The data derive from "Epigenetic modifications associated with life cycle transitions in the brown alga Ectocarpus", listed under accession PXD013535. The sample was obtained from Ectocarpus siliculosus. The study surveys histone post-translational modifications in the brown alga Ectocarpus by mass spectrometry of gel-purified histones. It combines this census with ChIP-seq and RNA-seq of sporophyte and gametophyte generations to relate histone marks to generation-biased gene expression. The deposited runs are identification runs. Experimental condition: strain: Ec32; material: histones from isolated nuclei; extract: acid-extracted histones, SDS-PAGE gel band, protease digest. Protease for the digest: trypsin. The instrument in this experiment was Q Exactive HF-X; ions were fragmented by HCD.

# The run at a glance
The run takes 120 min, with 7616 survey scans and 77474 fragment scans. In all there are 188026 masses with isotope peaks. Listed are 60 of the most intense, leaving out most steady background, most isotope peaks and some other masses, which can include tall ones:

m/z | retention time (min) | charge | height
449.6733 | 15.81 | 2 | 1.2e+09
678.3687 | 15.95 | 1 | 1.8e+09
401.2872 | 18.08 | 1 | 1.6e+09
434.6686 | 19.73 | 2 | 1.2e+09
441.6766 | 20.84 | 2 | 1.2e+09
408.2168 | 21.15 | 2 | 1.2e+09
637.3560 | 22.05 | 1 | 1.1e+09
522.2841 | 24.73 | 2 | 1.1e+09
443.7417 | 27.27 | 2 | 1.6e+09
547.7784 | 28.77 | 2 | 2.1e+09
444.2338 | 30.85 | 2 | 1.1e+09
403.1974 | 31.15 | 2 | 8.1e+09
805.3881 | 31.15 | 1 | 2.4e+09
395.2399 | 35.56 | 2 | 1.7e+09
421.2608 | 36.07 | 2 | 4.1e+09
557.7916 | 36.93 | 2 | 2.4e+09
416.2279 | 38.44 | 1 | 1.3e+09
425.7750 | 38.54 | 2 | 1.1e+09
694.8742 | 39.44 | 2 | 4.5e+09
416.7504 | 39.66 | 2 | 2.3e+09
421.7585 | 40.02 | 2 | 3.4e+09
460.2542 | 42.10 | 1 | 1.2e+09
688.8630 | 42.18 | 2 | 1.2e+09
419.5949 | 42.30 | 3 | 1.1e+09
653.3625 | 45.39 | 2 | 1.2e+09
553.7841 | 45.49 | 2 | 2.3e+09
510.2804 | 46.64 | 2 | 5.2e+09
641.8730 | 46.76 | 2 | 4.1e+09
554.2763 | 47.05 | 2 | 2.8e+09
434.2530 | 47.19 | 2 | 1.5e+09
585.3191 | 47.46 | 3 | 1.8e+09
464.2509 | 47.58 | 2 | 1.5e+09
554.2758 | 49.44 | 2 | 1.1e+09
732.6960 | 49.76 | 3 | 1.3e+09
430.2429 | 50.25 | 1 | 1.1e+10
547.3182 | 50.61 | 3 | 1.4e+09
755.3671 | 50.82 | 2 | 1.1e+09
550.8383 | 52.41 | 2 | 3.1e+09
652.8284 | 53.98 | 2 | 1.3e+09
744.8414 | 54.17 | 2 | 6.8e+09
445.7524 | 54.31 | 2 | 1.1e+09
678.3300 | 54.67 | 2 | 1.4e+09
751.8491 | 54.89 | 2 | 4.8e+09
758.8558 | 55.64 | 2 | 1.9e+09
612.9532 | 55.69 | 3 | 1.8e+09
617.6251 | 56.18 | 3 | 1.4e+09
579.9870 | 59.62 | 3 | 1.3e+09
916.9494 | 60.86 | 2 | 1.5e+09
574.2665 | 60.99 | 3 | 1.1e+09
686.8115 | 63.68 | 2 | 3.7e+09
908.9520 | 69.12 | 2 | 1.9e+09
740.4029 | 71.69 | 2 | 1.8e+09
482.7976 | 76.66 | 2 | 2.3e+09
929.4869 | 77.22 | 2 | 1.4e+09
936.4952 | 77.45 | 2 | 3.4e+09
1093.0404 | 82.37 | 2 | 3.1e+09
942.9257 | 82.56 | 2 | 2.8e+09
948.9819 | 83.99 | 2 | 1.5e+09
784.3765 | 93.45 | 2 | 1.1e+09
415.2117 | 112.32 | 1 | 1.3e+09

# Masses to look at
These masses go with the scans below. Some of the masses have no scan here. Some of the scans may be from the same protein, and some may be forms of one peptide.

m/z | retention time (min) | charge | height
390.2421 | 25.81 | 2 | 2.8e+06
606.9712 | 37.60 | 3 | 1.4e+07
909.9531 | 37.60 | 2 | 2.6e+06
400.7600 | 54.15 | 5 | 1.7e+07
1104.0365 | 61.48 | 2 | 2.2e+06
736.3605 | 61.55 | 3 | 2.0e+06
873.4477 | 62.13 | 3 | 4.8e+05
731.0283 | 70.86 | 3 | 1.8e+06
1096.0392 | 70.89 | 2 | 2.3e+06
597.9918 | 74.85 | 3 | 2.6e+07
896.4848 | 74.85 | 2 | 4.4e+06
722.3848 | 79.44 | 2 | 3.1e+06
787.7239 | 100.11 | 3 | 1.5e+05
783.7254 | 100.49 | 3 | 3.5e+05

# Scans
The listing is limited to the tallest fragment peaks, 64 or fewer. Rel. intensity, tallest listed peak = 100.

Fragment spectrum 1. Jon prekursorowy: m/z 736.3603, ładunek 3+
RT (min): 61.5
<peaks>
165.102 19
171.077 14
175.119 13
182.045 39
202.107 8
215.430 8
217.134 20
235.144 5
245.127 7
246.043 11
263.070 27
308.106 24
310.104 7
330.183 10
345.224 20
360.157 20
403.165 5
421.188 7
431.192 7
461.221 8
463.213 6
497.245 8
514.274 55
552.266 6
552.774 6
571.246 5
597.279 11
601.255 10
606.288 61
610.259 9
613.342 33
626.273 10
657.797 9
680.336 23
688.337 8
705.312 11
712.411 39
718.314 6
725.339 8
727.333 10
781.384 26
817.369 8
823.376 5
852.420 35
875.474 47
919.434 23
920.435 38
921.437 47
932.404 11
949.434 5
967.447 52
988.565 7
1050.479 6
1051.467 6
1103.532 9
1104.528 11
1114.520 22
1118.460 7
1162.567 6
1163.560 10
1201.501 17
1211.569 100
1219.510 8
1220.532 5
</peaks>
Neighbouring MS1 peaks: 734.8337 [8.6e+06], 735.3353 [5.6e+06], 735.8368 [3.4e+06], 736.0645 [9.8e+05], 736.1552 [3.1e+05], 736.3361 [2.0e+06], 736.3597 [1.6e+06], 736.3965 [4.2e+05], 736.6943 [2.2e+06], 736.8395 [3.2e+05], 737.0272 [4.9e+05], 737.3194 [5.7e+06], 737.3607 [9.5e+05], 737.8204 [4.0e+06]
Explained peaks: [(175.119, "y1 +R"), (514.274, "y4 +PQN"), (613.342, "y5 +V"), (712.411, "y6 +V"), (875.474, "y7 +Y"), (988.565, "y8 +L"), (431.192, "b4"), (688.337, "b7 +ASV"), (817.369, "b8 +E"), (932.404, "b9 +D"), (1118.460, "b11 +GE"), (1219.510, "b12 +T"), (497.245, "y4-NH3"), (571.246, "b6-H2O"), (1201.501, "b12-H2O"), (403.165, "int(PSM[Oxidation]A)")]
Leading candidate: VPSM[Oxidation]ASVEDGETLYVVPQNR (confidence 99%)
From: Fe2OG dioxygenase domain-containing protein (Esi_0148_0058, D8LFE8)
Further peaks fit a co-eluting peptide: DM[Oxidation]PFDATGYDGIR, charge 2, m/z 737.32; its peaks: b2 263.070, y3 345.224, y6 680.336, y7 781.384, y8 852.420, y9 967.447, y10 1114.520, y11 1211.569

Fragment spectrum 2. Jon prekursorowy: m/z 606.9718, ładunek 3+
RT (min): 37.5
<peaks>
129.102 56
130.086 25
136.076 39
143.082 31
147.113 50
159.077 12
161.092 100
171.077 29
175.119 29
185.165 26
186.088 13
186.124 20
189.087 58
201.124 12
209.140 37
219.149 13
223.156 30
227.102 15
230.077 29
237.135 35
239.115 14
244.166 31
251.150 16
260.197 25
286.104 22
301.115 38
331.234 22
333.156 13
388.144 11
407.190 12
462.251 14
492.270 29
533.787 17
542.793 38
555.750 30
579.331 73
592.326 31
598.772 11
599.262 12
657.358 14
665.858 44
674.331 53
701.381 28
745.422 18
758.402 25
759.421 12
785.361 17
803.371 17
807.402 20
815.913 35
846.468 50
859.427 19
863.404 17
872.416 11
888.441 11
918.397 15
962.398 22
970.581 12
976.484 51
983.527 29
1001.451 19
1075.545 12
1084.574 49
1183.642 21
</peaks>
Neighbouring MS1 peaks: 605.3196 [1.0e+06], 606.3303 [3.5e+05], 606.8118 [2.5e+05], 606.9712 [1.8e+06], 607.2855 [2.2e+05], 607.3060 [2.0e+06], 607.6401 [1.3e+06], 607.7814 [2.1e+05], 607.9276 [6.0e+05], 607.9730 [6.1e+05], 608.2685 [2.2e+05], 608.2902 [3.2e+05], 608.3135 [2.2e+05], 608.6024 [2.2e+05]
Explained peaks: [(147.113, "y1 +K"), (260.197, "y2 +L"), (331.234, "y3 +A"), (745.422, "y7"), (846.468, "y8 +T"), (983.527, "y9 +H"), (492.270, "y9^2"), (1084.574, "y10 +T"), (542.793, "y10^2"), (1183.642, "y11 +V"), (592.326, "y11^2"), (665.858, "y12^2 +F"), (701.381, "y13^2 +A"), (758.402, "y14^2 +N"), (815.913, "y15^2 +D"), (859.427, "y16^2 +S"), (189.087, "b2 +TS"), (129.102, "y1-H2O"), (130.086, "y1-NH3"), (533.787, "y10-H2O^2"), (807.402, "y15-NH3^2"), (171.077, "b2-H2O"), (286.104, "b3-H2O"), (161.092, "a2"), (186.088, "int(NA)"), (201.124, "int(VT)"), (230.077, "int(DN)"), (239.115, "int(TH)"), (301.115, "int(DNA)"), (333.156, "int(NAF)"), (388.144, "int(SDNA)")]
Leading candidate: TSDNAFVTHTNTAQALK (confidence 99%)
From: Fe2OG dioxygenase domain-containing protein (Esi_0148_0058, D8LFE8)

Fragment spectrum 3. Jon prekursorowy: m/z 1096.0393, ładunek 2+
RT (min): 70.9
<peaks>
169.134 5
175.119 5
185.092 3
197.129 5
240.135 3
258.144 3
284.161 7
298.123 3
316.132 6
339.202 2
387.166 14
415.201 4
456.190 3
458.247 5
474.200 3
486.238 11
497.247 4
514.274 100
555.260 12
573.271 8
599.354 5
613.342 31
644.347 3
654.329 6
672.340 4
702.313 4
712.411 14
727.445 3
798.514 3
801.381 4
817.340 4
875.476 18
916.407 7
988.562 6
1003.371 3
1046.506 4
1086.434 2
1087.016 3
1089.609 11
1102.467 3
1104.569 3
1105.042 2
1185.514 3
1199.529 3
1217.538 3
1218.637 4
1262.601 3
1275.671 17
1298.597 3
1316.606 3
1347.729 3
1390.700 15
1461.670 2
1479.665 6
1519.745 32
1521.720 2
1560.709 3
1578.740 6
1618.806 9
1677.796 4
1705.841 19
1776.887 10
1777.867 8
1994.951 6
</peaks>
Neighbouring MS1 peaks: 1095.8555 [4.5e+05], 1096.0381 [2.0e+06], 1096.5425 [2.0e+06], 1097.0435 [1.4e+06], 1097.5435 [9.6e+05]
Relative to scan 1, this peptide measures about 16.00 Da lighter. Shared peaks include that scan's y1, y4, y5, y6, y7 and y8. Shifted by that mass: that scan's b4 to 415.201, b7 to 672.340, b8 to 801.381, b9 to 916.407, b11 to 1102.467.
Explained peaks: [(175.119, "y1 +R"), (514.274, "y4 +PQN"), (613.342, "y5 +V"), (712.411, "y6 +V"), (875.476, "y7 +Y"), (988.562, "y8 +L"), (1089.609, "y9 +T"), (1275.671, "y11 +GE"), (1390.700, "y12 +D"), (1519.745, "y13 +E"), (1618.806, "y14 +V"), (1705.841, "y15 +S"), (1776.887, "y16 +A"), (1994.951, "y18 +SM"), (1046.506, "y19^2 +P"), (197.129, "b2 +VP"), (284.161, "b3 +S"), (415.201, "b4 +M"), (486.238, "b5 +A"), (573.271, "b6 +S"), (672.340, "b7 +V"), (801.381, "b8 +E"), (916.407, "b9 +D"), (1102.467, "b11 +GE"), (1316.606, "b13 +TL"), (1479.665, "b14 +Y"), (1578.740, "b15 +V"), (1677.796, "b16 +V"), (497.247, "y4-NH3"), (555.260, "b6-H2O"), (654.329, "b7-H2O"), (1185.514, "b12-H2O"), (1298.597, "b13-H2O"), (1461.670, "b14-H2O"), (169.134, "a2"), (644.347, "a7"), (185.092, "int(PS)"), (298.123, "int(PSM-H2O)"), (316.132, "int(PSM)"), (474.200, "int(PSMAS)")]
Leading candidate: VPSMASVEDGETLYVVPQNR (confidence 99%)
From: Fe2OG dioxygenase domain-containing protein (Esi_0148_0058, D8LFE8)
Further peaks fit a co-eluting peptide: GVTFDGNAAEDTGGAMAVTGDGSVTFEKPEVVR, charge 3, m/z 1095.52; its peaks: b3 258.144, y5 599.354, y6 727.445, y12 1347.729

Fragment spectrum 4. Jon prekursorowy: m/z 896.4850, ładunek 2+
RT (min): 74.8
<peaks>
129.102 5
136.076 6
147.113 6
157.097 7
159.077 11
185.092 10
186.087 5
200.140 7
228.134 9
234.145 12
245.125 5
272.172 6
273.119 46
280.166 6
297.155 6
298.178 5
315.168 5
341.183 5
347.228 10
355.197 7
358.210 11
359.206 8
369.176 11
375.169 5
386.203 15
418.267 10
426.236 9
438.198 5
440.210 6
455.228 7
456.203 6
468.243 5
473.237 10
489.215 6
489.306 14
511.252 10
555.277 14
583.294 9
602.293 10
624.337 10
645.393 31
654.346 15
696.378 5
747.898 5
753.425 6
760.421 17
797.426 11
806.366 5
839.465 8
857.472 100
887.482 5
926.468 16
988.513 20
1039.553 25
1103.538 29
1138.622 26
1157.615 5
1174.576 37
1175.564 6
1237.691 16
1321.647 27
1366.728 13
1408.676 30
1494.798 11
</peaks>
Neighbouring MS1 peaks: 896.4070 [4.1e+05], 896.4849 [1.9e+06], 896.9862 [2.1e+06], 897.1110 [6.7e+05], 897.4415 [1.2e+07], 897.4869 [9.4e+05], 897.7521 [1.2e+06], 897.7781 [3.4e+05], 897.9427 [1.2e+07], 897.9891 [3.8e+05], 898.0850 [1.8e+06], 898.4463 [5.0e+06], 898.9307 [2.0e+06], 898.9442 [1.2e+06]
Explained peaks: [(272.172, "y2 +PR"), (359.206, "y3 +S"), (583.294, "y5 +SH"), (696.378, "y6 +L"), (797.426, "y7 +T"), (926.468, "y8 +E"), (1039.553, "y9 +L"), (1138.622, "y10 +V"), (1237.691, "y11 +V"), (1366.728, "y12 +E"), (1494.798, "y14 +GA"), (747.898, "y14^2"), (185.092, "b2 +SP"), (298.178, "b3 +L"), (355.197, "b4 +G"), (426.236, "b5 +A"), (555.277, "b6 +E"), (654.346, "b7 +V"), (455.228, "y8-NH3^2"), (280.166, "b3-H2O"), (157.097, "a2"), (887.482, "prec-H2O^2"), (468.243, "int(PLGAE)")]
Leading candidate: SPLGAEVVLETLSHSPR (confidence 99%)
From: Fe2OG dioxygenase domain-containing protein (Esi_0148_0058, D8LFE8)

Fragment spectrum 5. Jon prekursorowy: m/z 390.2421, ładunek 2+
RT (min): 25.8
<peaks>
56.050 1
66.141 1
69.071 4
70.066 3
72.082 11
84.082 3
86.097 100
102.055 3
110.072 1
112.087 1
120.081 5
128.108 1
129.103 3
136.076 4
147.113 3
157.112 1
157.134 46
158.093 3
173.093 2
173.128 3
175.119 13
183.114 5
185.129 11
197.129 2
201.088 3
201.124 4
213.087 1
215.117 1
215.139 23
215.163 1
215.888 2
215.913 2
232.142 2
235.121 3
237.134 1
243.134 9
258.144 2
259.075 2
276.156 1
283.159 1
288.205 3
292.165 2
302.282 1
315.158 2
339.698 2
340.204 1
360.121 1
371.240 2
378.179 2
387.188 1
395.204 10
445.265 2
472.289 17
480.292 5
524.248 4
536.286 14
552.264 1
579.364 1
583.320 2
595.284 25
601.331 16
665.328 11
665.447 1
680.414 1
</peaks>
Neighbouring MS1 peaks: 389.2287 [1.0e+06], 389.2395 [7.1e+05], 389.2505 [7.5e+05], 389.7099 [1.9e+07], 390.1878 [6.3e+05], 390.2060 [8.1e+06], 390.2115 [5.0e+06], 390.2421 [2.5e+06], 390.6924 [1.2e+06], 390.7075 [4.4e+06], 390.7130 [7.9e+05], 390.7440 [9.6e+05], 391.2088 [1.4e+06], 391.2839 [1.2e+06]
Explained peaks: [(147.113, "y1 +K"), (480.292, "y4 +PHV"), (579.364, "y5 +V"), (680.414, "y6 +T"), (201.124, "b2 +VT"), (129.103, "y1-H2O"), (183.114, "b2-H2O"), (173.128, "a2"), (70.066, "imm. P"), (72.082, "imm. V"), (84.082, "imm. K-NH3"), (110.072, "imm. H")]
Leading candidate: VTVPHVK (confidence 60%) or anything else (confidence 40%)
From: Fe2OG dioxygenase domain-containing protein (Esi_0148_0058, D8LFE8), if the peptide is right

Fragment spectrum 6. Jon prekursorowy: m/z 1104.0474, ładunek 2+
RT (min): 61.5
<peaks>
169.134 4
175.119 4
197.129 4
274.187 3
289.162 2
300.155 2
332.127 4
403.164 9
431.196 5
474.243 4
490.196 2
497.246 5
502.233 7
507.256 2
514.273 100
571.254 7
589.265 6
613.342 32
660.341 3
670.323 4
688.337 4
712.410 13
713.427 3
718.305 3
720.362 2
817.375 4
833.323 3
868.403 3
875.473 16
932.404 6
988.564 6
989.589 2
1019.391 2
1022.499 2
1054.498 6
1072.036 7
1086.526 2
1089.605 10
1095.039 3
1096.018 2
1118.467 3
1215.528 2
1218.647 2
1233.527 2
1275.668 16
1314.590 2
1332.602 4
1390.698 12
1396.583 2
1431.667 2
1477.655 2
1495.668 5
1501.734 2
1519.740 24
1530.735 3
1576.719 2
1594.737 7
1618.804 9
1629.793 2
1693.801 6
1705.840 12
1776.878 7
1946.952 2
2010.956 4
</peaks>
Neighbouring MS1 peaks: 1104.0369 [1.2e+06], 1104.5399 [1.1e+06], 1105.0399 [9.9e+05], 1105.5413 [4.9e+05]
Same neutral mass as scan 1, at another charge and at about the same time. Recurring here: scan 1's b9, b11, y1, y4, y5, y6, y7 and y8.
Explained peaks: [(175.119, "y1 +R"), (289.162, "y2 +N"), (514.273, "y4 +PQ"), (613.342, "y5 +V"), (712.410, "y6 +V"), (875.473, "y7 +Y"), (988.564, "y8 +L"), (1089.605, "y9 +T"), (1218.647, "y10 +E"), (1275.668, "y11 +G"), (1390.698, "y12 +D"), (1519.740, "y13 +E"), (1618.804, "y14 +V"), (1705.840, "y15 +S"), (1776.878, "y16 +A"), (2010.956, "y18 +SM[Oxidation]"), (1054.498, "y19^2 +P"), (197.129, "b2 +VP"), (431.196, "b4 +SM[Oxidation]"), (502.233, "b5 +A"), (589.265, "b6 +S"), (688.337, "b7 +V"), (817.375, "b8 +E"), (932.404, "b9 +D"), (1118.467, "b11 +GE"), (1332.602, "b13 +TL"), (1495.668, "b14 +Y"), (1594.737, "b15 +V"), (1693.801, "b16 +V"), (497.246, "y4-NH3"), (1501.734, "y13-H2O"), (1946.952, "y18-CH4SO"), (1022.499, "y19-CH4SO^2"), (571.254, "b6-H2O"), (670.323, "b7-H2O"), (868.403, "b9-CH4SO"), (1314.590, "b13-H2O"), (1431.667, "b14-CH4SO"), (1477.655, "b14-H2O"), (1530.735, "b15-CH4SO"), (1576.719, "b15-H2O"), (1629.793, "b16-CH4SO"), (169.134, "a2"), (660.341, "a7"), (1072.036, "prec-CH4SO^2"), (1095.039, "prec-H2O^2"), (332.127, "int(PSM[Oxidation])"), (403.164, "int(PSM[Oxidation]A)"), (490.196, "int(PSM[Oxidation]AS)")]
Leading candidate: VPSM[Oxidation]ASVEDGETLYVVPQNR (confidence 85%) or anything else (confidence 15%)
From: Fe2OG dioxygenase domain-containing protein (Esi_0148_0058, D8LFE8)

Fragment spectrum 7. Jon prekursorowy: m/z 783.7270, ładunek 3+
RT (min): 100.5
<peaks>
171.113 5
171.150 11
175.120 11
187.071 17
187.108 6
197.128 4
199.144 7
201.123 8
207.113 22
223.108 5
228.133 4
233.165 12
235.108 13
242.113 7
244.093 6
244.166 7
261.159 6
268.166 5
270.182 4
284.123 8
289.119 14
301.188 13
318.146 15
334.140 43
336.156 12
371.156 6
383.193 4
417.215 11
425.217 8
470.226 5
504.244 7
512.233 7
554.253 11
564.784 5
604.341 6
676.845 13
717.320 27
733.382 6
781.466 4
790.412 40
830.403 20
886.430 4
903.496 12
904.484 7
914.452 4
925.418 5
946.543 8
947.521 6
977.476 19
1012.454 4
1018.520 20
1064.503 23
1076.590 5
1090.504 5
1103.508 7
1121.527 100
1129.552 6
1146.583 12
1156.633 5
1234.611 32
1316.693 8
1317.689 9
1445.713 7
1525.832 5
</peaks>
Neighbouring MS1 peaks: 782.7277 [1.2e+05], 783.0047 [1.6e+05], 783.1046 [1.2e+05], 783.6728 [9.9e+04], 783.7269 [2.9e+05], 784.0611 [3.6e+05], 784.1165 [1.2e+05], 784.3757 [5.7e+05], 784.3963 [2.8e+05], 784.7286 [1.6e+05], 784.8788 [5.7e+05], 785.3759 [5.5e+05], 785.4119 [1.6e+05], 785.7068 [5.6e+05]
Explained peaks: [(244.166, "y2 +PK"), (301.188, "y3 +G"), (604.341, "y5 +W[Trp->Kynurenin]L"), (733.382, "y6 +E"), (790.412, "y7 +G"), (903.496, "y8 +L"), (1018.520, "y9 +D"), (1146.583, "y10 +Q"), (1316.693, "y12 +GL"), (1445.713, "y13 +E"), (830.403, "y15^2 +DV"), (914.452, "y17^2 +PA"), (235.108, "b2 +SF"), (336.156, "b3 +T"), (1090.504, "b11"), (1129.552, "y10-NH3"), (564.784, "y10-H2O^2"), (318.146, "b3-H2O"), (417.215, "b4-H2O"), (504.244, "b5-H2O"), (886.430, "b9-H2O"), (207.113, "a2"), (268.166, "int(LGP)"), (284.123, "int(PAD)"), (371.156, "int(SPAD)"), (383.193, "int(PADV)"), (512.233, "int(PADVE)"), (1317.689, "y12 isotope")]
Leading candidate: SFTVSPADVEGLQDLGEW[Trp->Kynurenin]LGPK (confidence 90%)
From: Fe2OG dioxygenase domain-containing protein (Esi_0148_0058, D8LFE8)

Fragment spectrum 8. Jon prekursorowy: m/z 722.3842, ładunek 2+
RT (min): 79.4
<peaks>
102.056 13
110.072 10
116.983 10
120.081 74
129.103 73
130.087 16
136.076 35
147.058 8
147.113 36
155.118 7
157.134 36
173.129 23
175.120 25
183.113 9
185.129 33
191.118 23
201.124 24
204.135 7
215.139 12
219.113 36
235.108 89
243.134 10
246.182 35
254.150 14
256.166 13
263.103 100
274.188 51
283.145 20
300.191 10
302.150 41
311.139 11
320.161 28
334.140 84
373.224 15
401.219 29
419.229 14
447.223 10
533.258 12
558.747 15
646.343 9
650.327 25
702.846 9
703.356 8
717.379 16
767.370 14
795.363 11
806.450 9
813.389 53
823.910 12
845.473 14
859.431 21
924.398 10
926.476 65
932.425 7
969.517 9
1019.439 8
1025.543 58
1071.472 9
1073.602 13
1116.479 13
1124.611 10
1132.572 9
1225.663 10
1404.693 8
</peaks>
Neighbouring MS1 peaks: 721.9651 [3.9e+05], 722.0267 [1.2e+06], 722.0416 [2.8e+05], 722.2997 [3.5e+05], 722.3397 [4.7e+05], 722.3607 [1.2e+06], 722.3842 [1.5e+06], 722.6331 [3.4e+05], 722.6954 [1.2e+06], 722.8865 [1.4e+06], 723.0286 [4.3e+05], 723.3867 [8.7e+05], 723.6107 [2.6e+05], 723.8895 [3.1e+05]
Explained peaks: [(175.120, "y1 +R"), (274.188, "y2 +V"), (650.327, "y5 +FND"), (813.389, "y6 +Y"), (926.476, "y7 +L"), (1025.543, "y8 +V"), (1124.611, "y9 +V"), (1225.663, "y10 +T"), (219.113, "b2 +FA"), (320.161, "b3 +T"), (419.229, "b4 +V"), (302.150, "b3-H2O"), (401.219, "b4-H2O"), (191.118, "a2"), (300.191, "int(TVV)"), (120.081, "imm. F"), (136.076, "imm. Y")]
Leading candidate: FATVVLYFNDVR (confidence 99%)
From: Fe2OG dioxygenase domain-containing protein (Esi_0148_0058, D8LFE8)
Further peaks fit a co-eluting peptide: DFAIALESDEEVKALGDDVK, charge 3, m/z 722.03; its peaks: y1 147.113, y2 246.182, b2 263.103, b3 334.140, b4 447.223, y5 533.258, y6 646.343, y7 717.379, y8 845.473, y13 1404.693

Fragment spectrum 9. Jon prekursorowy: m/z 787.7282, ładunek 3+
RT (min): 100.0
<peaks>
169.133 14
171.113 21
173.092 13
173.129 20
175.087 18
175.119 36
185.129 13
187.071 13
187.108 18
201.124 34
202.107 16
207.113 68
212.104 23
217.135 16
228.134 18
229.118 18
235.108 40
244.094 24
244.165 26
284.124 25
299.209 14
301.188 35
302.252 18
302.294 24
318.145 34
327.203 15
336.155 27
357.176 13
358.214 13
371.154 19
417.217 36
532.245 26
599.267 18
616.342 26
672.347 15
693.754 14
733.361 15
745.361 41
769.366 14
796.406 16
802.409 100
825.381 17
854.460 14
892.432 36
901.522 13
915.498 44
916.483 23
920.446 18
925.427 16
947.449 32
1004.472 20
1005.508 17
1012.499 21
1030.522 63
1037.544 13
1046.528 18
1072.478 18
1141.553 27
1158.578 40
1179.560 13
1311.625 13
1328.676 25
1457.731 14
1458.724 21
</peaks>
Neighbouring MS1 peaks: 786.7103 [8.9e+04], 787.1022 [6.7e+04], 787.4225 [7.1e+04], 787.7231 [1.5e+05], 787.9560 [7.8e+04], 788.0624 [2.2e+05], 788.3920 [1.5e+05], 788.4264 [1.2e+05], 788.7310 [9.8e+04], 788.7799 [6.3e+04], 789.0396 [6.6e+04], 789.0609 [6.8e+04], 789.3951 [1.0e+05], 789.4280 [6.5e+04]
Compared with scan 7, the neutral mass is about 12.00 Da heavier. Recurring here: scan 7's b2, b3, y2 and y3. Shifted by that mass: that scan's y5 to 616.342, y7 to 802.409, y8 to 915.498, y9 to 1030.522, y10 to 1158.578.
Explained peaks: [(244.165, "y2 +PK"), (301.188, "y3 +G"), (616.342, "y5 +W[Oxidation]L"), (802.409, "y7 +GE"), (915.498, "y8 +L"), (1030.522, "y9 +D"), (1158.578, "y10 +Q"), (1328.676, "y12 +GL"), (1457.731, "y13 +E"), (235.108, "b2 +SF"), (336.155, "b3 +T"), (1012.499, "y9-H2O"), (1141.553, "y10-NH3"), (318.145, "b3-H2O"), (417.217, "b4-H2O"), (207.113, "a2"), (171.113, "int(GL)"), (173.129, "int(TV-CO)"), (187.071, "int(AD)"), (187.108, "int(VS)"), (201.124, "int(TV)"), (229.118, "int(VE)"), (244.094, "int(QD)"), (284.124, "int(PAD)"), (357.176, "int(LQD)"), (371.154, "int(SPAD)"), (1458.724, "y13 isotope")]
Leading candidate: SFTVSPADVEGLQDLGEW[Oxidation]LGPK (confidence 75%) or anything else (confidence 25%)
From: Fe2OG dioxygenase domain-containing protein (Esi_0148_0058, D8LFE8), if the peptide is right

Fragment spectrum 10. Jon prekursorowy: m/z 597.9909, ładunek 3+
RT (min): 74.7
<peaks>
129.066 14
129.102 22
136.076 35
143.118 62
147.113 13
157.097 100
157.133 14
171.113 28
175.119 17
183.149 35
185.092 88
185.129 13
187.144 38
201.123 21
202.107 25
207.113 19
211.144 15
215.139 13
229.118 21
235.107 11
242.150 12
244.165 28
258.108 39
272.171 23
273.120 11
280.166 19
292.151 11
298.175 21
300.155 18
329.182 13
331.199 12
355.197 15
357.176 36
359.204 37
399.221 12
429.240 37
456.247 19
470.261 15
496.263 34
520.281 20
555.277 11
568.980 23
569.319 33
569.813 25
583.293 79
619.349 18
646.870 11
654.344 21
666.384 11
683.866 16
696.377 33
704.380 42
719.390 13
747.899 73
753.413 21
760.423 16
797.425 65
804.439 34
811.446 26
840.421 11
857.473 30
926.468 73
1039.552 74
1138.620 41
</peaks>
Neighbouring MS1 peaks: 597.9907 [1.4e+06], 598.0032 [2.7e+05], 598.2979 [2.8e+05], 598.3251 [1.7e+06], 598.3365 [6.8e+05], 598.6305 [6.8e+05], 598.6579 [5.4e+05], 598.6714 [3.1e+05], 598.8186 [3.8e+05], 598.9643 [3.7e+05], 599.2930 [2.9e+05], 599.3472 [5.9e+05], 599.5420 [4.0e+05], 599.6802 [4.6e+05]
The same neutral mass as scan 4, in a different charge state and at about the same time. The peaks in common include scan 4's y3, y5, y6, y7, y8, y9, y10 and y14^2.
Explained peaks: [(175.119, "y1 +R"), (272.171, "y2 +P"), (359.204, "y3 +S"), (496.263, "y4 +H"), (583.293, "y5 +S"), (292.151, "y5^2"), (696.377, "y6 +L"), (797.425, "y7 +T"), (399.221, "y7^2"), (926.468, "y8 +E"), (1039.552, "y9 +L"), (520.281, "y9^2"), (1138.620, "y10 +V"), (569.813, "y10^2"), (619.349, "y11^2 +V"), (683.866, "y12^2 +E"), (719.390, "y13^2 +A"), (747.899, "y14^2 +G"), (804.439, "y15^2 +L"), (568.980, "y16^3 +P"), (185.092, "b2 +SP"), (298.175, "b3 +L"), (355.197, "b4 +G"), (555.277, "b6 +AE"), (654.344, "b7 +V"), (753.413, "b8 +V"), (280.166, "b3-H2O"), (157.097, "a2"), (129.066, "int(GA)"), (143.118, "int(LG-CO)"), (171.113, "int(LG)"), (183.149, "int(PL-CO)"), (187.144, "int(TL-CO)"), (201.123, "int(LS)"), (211.144, "int(PL)"), (215.139, "int(TL)"), (229.118, "int(EV)"), (242.150, "int(LGA)"), (258.108, "int(GAE)"), (300.155, "int(AEV)"), (357.176, "int(GAEV)"), (569.319, "y16^3 isotope")]
Leading candidate: SPLGAEVVLETLSHSPR (confidence 99%)
From: Fe2OG dioxygenase domain-containing protein (Esi_0148_0058, D8LFE8)

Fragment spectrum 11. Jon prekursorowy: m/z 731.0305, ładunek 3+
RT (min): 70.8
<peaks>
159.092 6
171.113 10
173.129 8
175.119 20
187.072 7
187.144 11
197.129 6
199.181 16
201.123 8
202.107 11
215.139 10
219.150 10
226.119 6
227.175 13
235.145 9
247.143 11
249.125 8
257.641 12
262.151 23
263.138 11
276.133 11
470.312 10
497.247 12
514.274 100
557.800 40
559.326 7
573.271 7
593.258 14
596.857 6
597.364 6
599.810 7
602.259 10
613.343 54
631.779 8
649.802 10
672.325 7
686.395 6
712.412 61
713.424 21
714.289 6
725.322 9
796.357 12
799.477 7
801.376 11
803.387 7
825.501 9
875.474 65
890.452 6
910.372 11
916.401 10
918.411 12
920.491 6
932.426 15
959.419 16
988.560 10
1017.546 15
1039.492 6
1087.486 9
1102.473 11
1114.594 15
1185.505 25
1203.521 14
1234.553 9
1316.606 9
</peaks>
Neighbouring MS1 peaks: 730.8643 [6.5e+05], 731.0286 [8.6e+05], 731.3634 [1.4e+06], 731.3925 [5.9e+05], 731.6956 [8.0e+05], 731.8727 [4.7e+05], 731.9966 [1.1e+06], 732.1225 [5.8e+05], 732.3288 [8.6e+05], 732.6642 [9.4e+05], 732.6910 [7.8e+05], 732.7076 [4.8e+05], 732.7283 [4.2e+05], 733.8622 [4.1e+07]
Same neutral mass as scan 3, at another charge and at about the same time. Recurring here: that scan's b11, b13, y1, y4, y5, y6, y7 and y8.
Explained peaks: [(175.119, "y1 +R"), (514.274, "y4 +PQN"), (257.641, "y4^2"), (613.343, "y5 +V"), (712.412, "y6 +V"), (875.474, "y7 +Y"), (988.560, "y8 +L"), (197.129, "b2 +VP"), (573.271, "b6"), (801.376, "b8 +VE"), (916.401, "b9 +D"), (1102.473, "b11 +GE"), (1203.521, "b12 +T"), (1316.606, "b13 +L"), (497.247, "y4-NH3"), (249.125, "y4-NH3^2"), (1185.505, "b12-H2O"), (187.072, "int(GE)"), (187.144, "int(TL-CO)"), (215.139, "int(TL)"), (226.119, "int(PQ)"), (235.145, "int(YV-CO)"), (263.138, "int(YV)")]
Leading candidate: VPSMASVEDGETLYVVPQNR (confidence 99%)
From: Fe2OG dioxygenase domain-containing protein (Esi_0148_0058, D8LFE8)

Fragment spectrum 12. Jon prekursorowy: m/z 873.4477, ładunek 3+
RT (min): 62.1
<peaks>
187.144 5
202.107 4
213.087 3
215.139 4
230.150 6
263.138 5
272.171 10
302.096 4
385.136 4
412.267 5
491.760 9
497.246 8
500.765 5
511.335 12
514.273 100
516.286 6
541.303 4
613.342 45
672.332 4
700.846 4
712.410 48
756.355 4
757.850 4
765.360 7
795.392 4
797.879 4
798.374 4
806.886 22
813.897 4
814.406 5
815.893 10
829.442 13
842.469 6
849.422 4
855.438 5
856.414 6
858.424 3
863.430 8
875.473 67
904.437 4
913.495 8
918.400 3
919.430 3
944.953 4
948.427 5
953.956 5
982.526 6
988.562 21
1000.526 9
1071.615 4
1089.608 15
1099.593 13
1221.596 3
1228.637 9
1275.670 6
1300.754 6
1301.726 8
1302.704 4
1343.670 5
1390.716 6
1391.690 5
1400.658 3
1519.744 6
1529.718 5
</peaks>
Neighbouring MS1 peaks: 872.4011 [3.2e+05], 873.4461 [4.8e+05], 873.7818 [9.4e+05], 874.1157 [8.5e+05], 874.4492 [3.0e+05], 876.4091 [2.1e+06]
Relative to scan 6, the neutral mass is about 411.24 Da heavier. Recurring here: scan 6's y5, y6, y7, y8, y9, y11, y12 and y13. Shifted by that mass: scan 6's b6 to 1000.526 (b10 here), b7 to 1099.593 (b11 here), b8 to 1228.637 (b12 here), b9 to 1343.670 (b13 here), b11 to 1529.718 (b15 here).
Explained peaks: [(514.273, "y4"), (613.342, "y5 +V"), (712.410, "y6 +V"), (875.473, "y7 +Y"), (988.562, "y8 +L"), (1089.608, "y9 +T"), (1275.670, "y11 +GE"), (1390.716, "y12 +D"), (1519.744, "y13 +E"), (412.267, "b4"), (511.335, "b5 +V"), (842.469, "b8 +PSM[Oxidation]"), (913.495, "b9 +A"), (1000.526, "b10 +S"), (500.765, "b10^2"), (1099.593, "b11 +V"), (1228.637, "b12 +E"), (1343.670, "b13 +D"), (672.332, "b13^2"), (700.846, "b14^2 +G"), (1529.718, "b15 +E"), (765.360, "b15^2"), (815.893, "b16^2 +T"), (953.956, "b18^2 +LY"), (497.246, "y4-NH3"), (982.526, "b10-H2O"), (491.760, "b10-H2O^2"), (541.303, "b11-H2O^2"), (756.355, "b15-H2O^2"), (806.886, "b16-H2O^2"), (863.430, "b17-H2O^2"), (944.953, "b18-H2O^2"), (187.144, "int(TL-CO)"), (215.139, "int(TL)"), (263.138, "int(YV)"), (302.096, "int(EDG)")]
Leading candidate: VGVRVPSM[Oxidation]ASVEDGETLYVVPQNR (confidence 99%)
From: Fe2OG dioxygenase domain-containing protein (Esi_0148_0058, D8LFE8)

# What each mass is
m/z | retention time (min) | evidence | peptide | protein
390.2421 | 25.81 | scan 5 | VTVPHVK (uncertain) | Fe2OG dioxygenase domain-containing protein (D8LFE8), if the peptide is right
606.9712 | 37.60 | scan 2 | TSDNAFVTHTNTAQALK | Fe2OG dioxygenase domain-containing protein (D8LFE8)
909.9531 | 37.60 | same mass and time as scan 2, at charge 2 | TSDNAFVTHTNTAQALK | Fe2OG dioxygenase domain-containing protein (D8LFE8)
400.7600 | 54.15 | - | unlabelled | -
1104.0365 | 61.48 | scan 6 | VPSM[Oxidation]ASVEDGETLYVVPQNR | Fe2OG dioxygenase domain-containing protein (D8LFE8)
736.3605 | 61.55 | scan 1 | VPSM[Oxidation]ASVEDGETLYVVPQNR | Fe2OG dioxygenase domain-containing protein (D8LFE8)
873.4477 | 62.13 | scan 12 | VGVRVPSM[Oxidation]ASVEDGETLYVVPQNR | Fe2OG dioxygenase domain-containing protein (D8LFE8)
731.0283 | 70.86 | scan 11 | VPSMASVEDGETLYVVPQNR | Fe2OG dioxygenase domain-containing protein (D8LFE8)
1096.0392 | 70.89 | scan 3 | VPSMASVEDGETLYVVPQNR | Fe2OG dioxygenase domain-containing protein (D8LFE8)
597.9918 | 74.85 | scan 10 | SPLGAEVVLETLSHSPR | Fe2OG dioxygenase domain-containing protein (D8LFE8)
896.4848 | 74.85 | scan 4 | SPLGAEVVLETLSHSPR | Fe2OG dioxygenase domain-containing protein (D8LFE8)
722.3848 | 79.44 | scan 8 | FATVVLYFNDVR | Fe2OG dioxygenase domain-containing protein (D8LFE8)
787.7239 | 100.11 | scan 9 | SFTVSPADVEGLQDLGEW[Oxidation]LGPK (uncertain) | Fe2OG dioxygenase domain-containing protein (D8LFE8), if the peptide is right
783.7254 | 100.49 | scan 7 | SFTVSPADVEGLQDLGEW[Trp->Kynurenin]LGPK | Fe2OG dioxygenase domain-containing protein (D8LFE8)

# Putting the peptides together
- Scans 1, 2, 3, 4, 6, 7, 8, 10, 11 and 12: 6 peptides of Fe2OG dioxygenase domain-containing protein (Esi_0148_0058, D8LFE8). These scans cover residues 113-134, 156-179, 199-215, 262-278 and 334-345 of its 548 residues. Scans 5 and 9 may belong here too.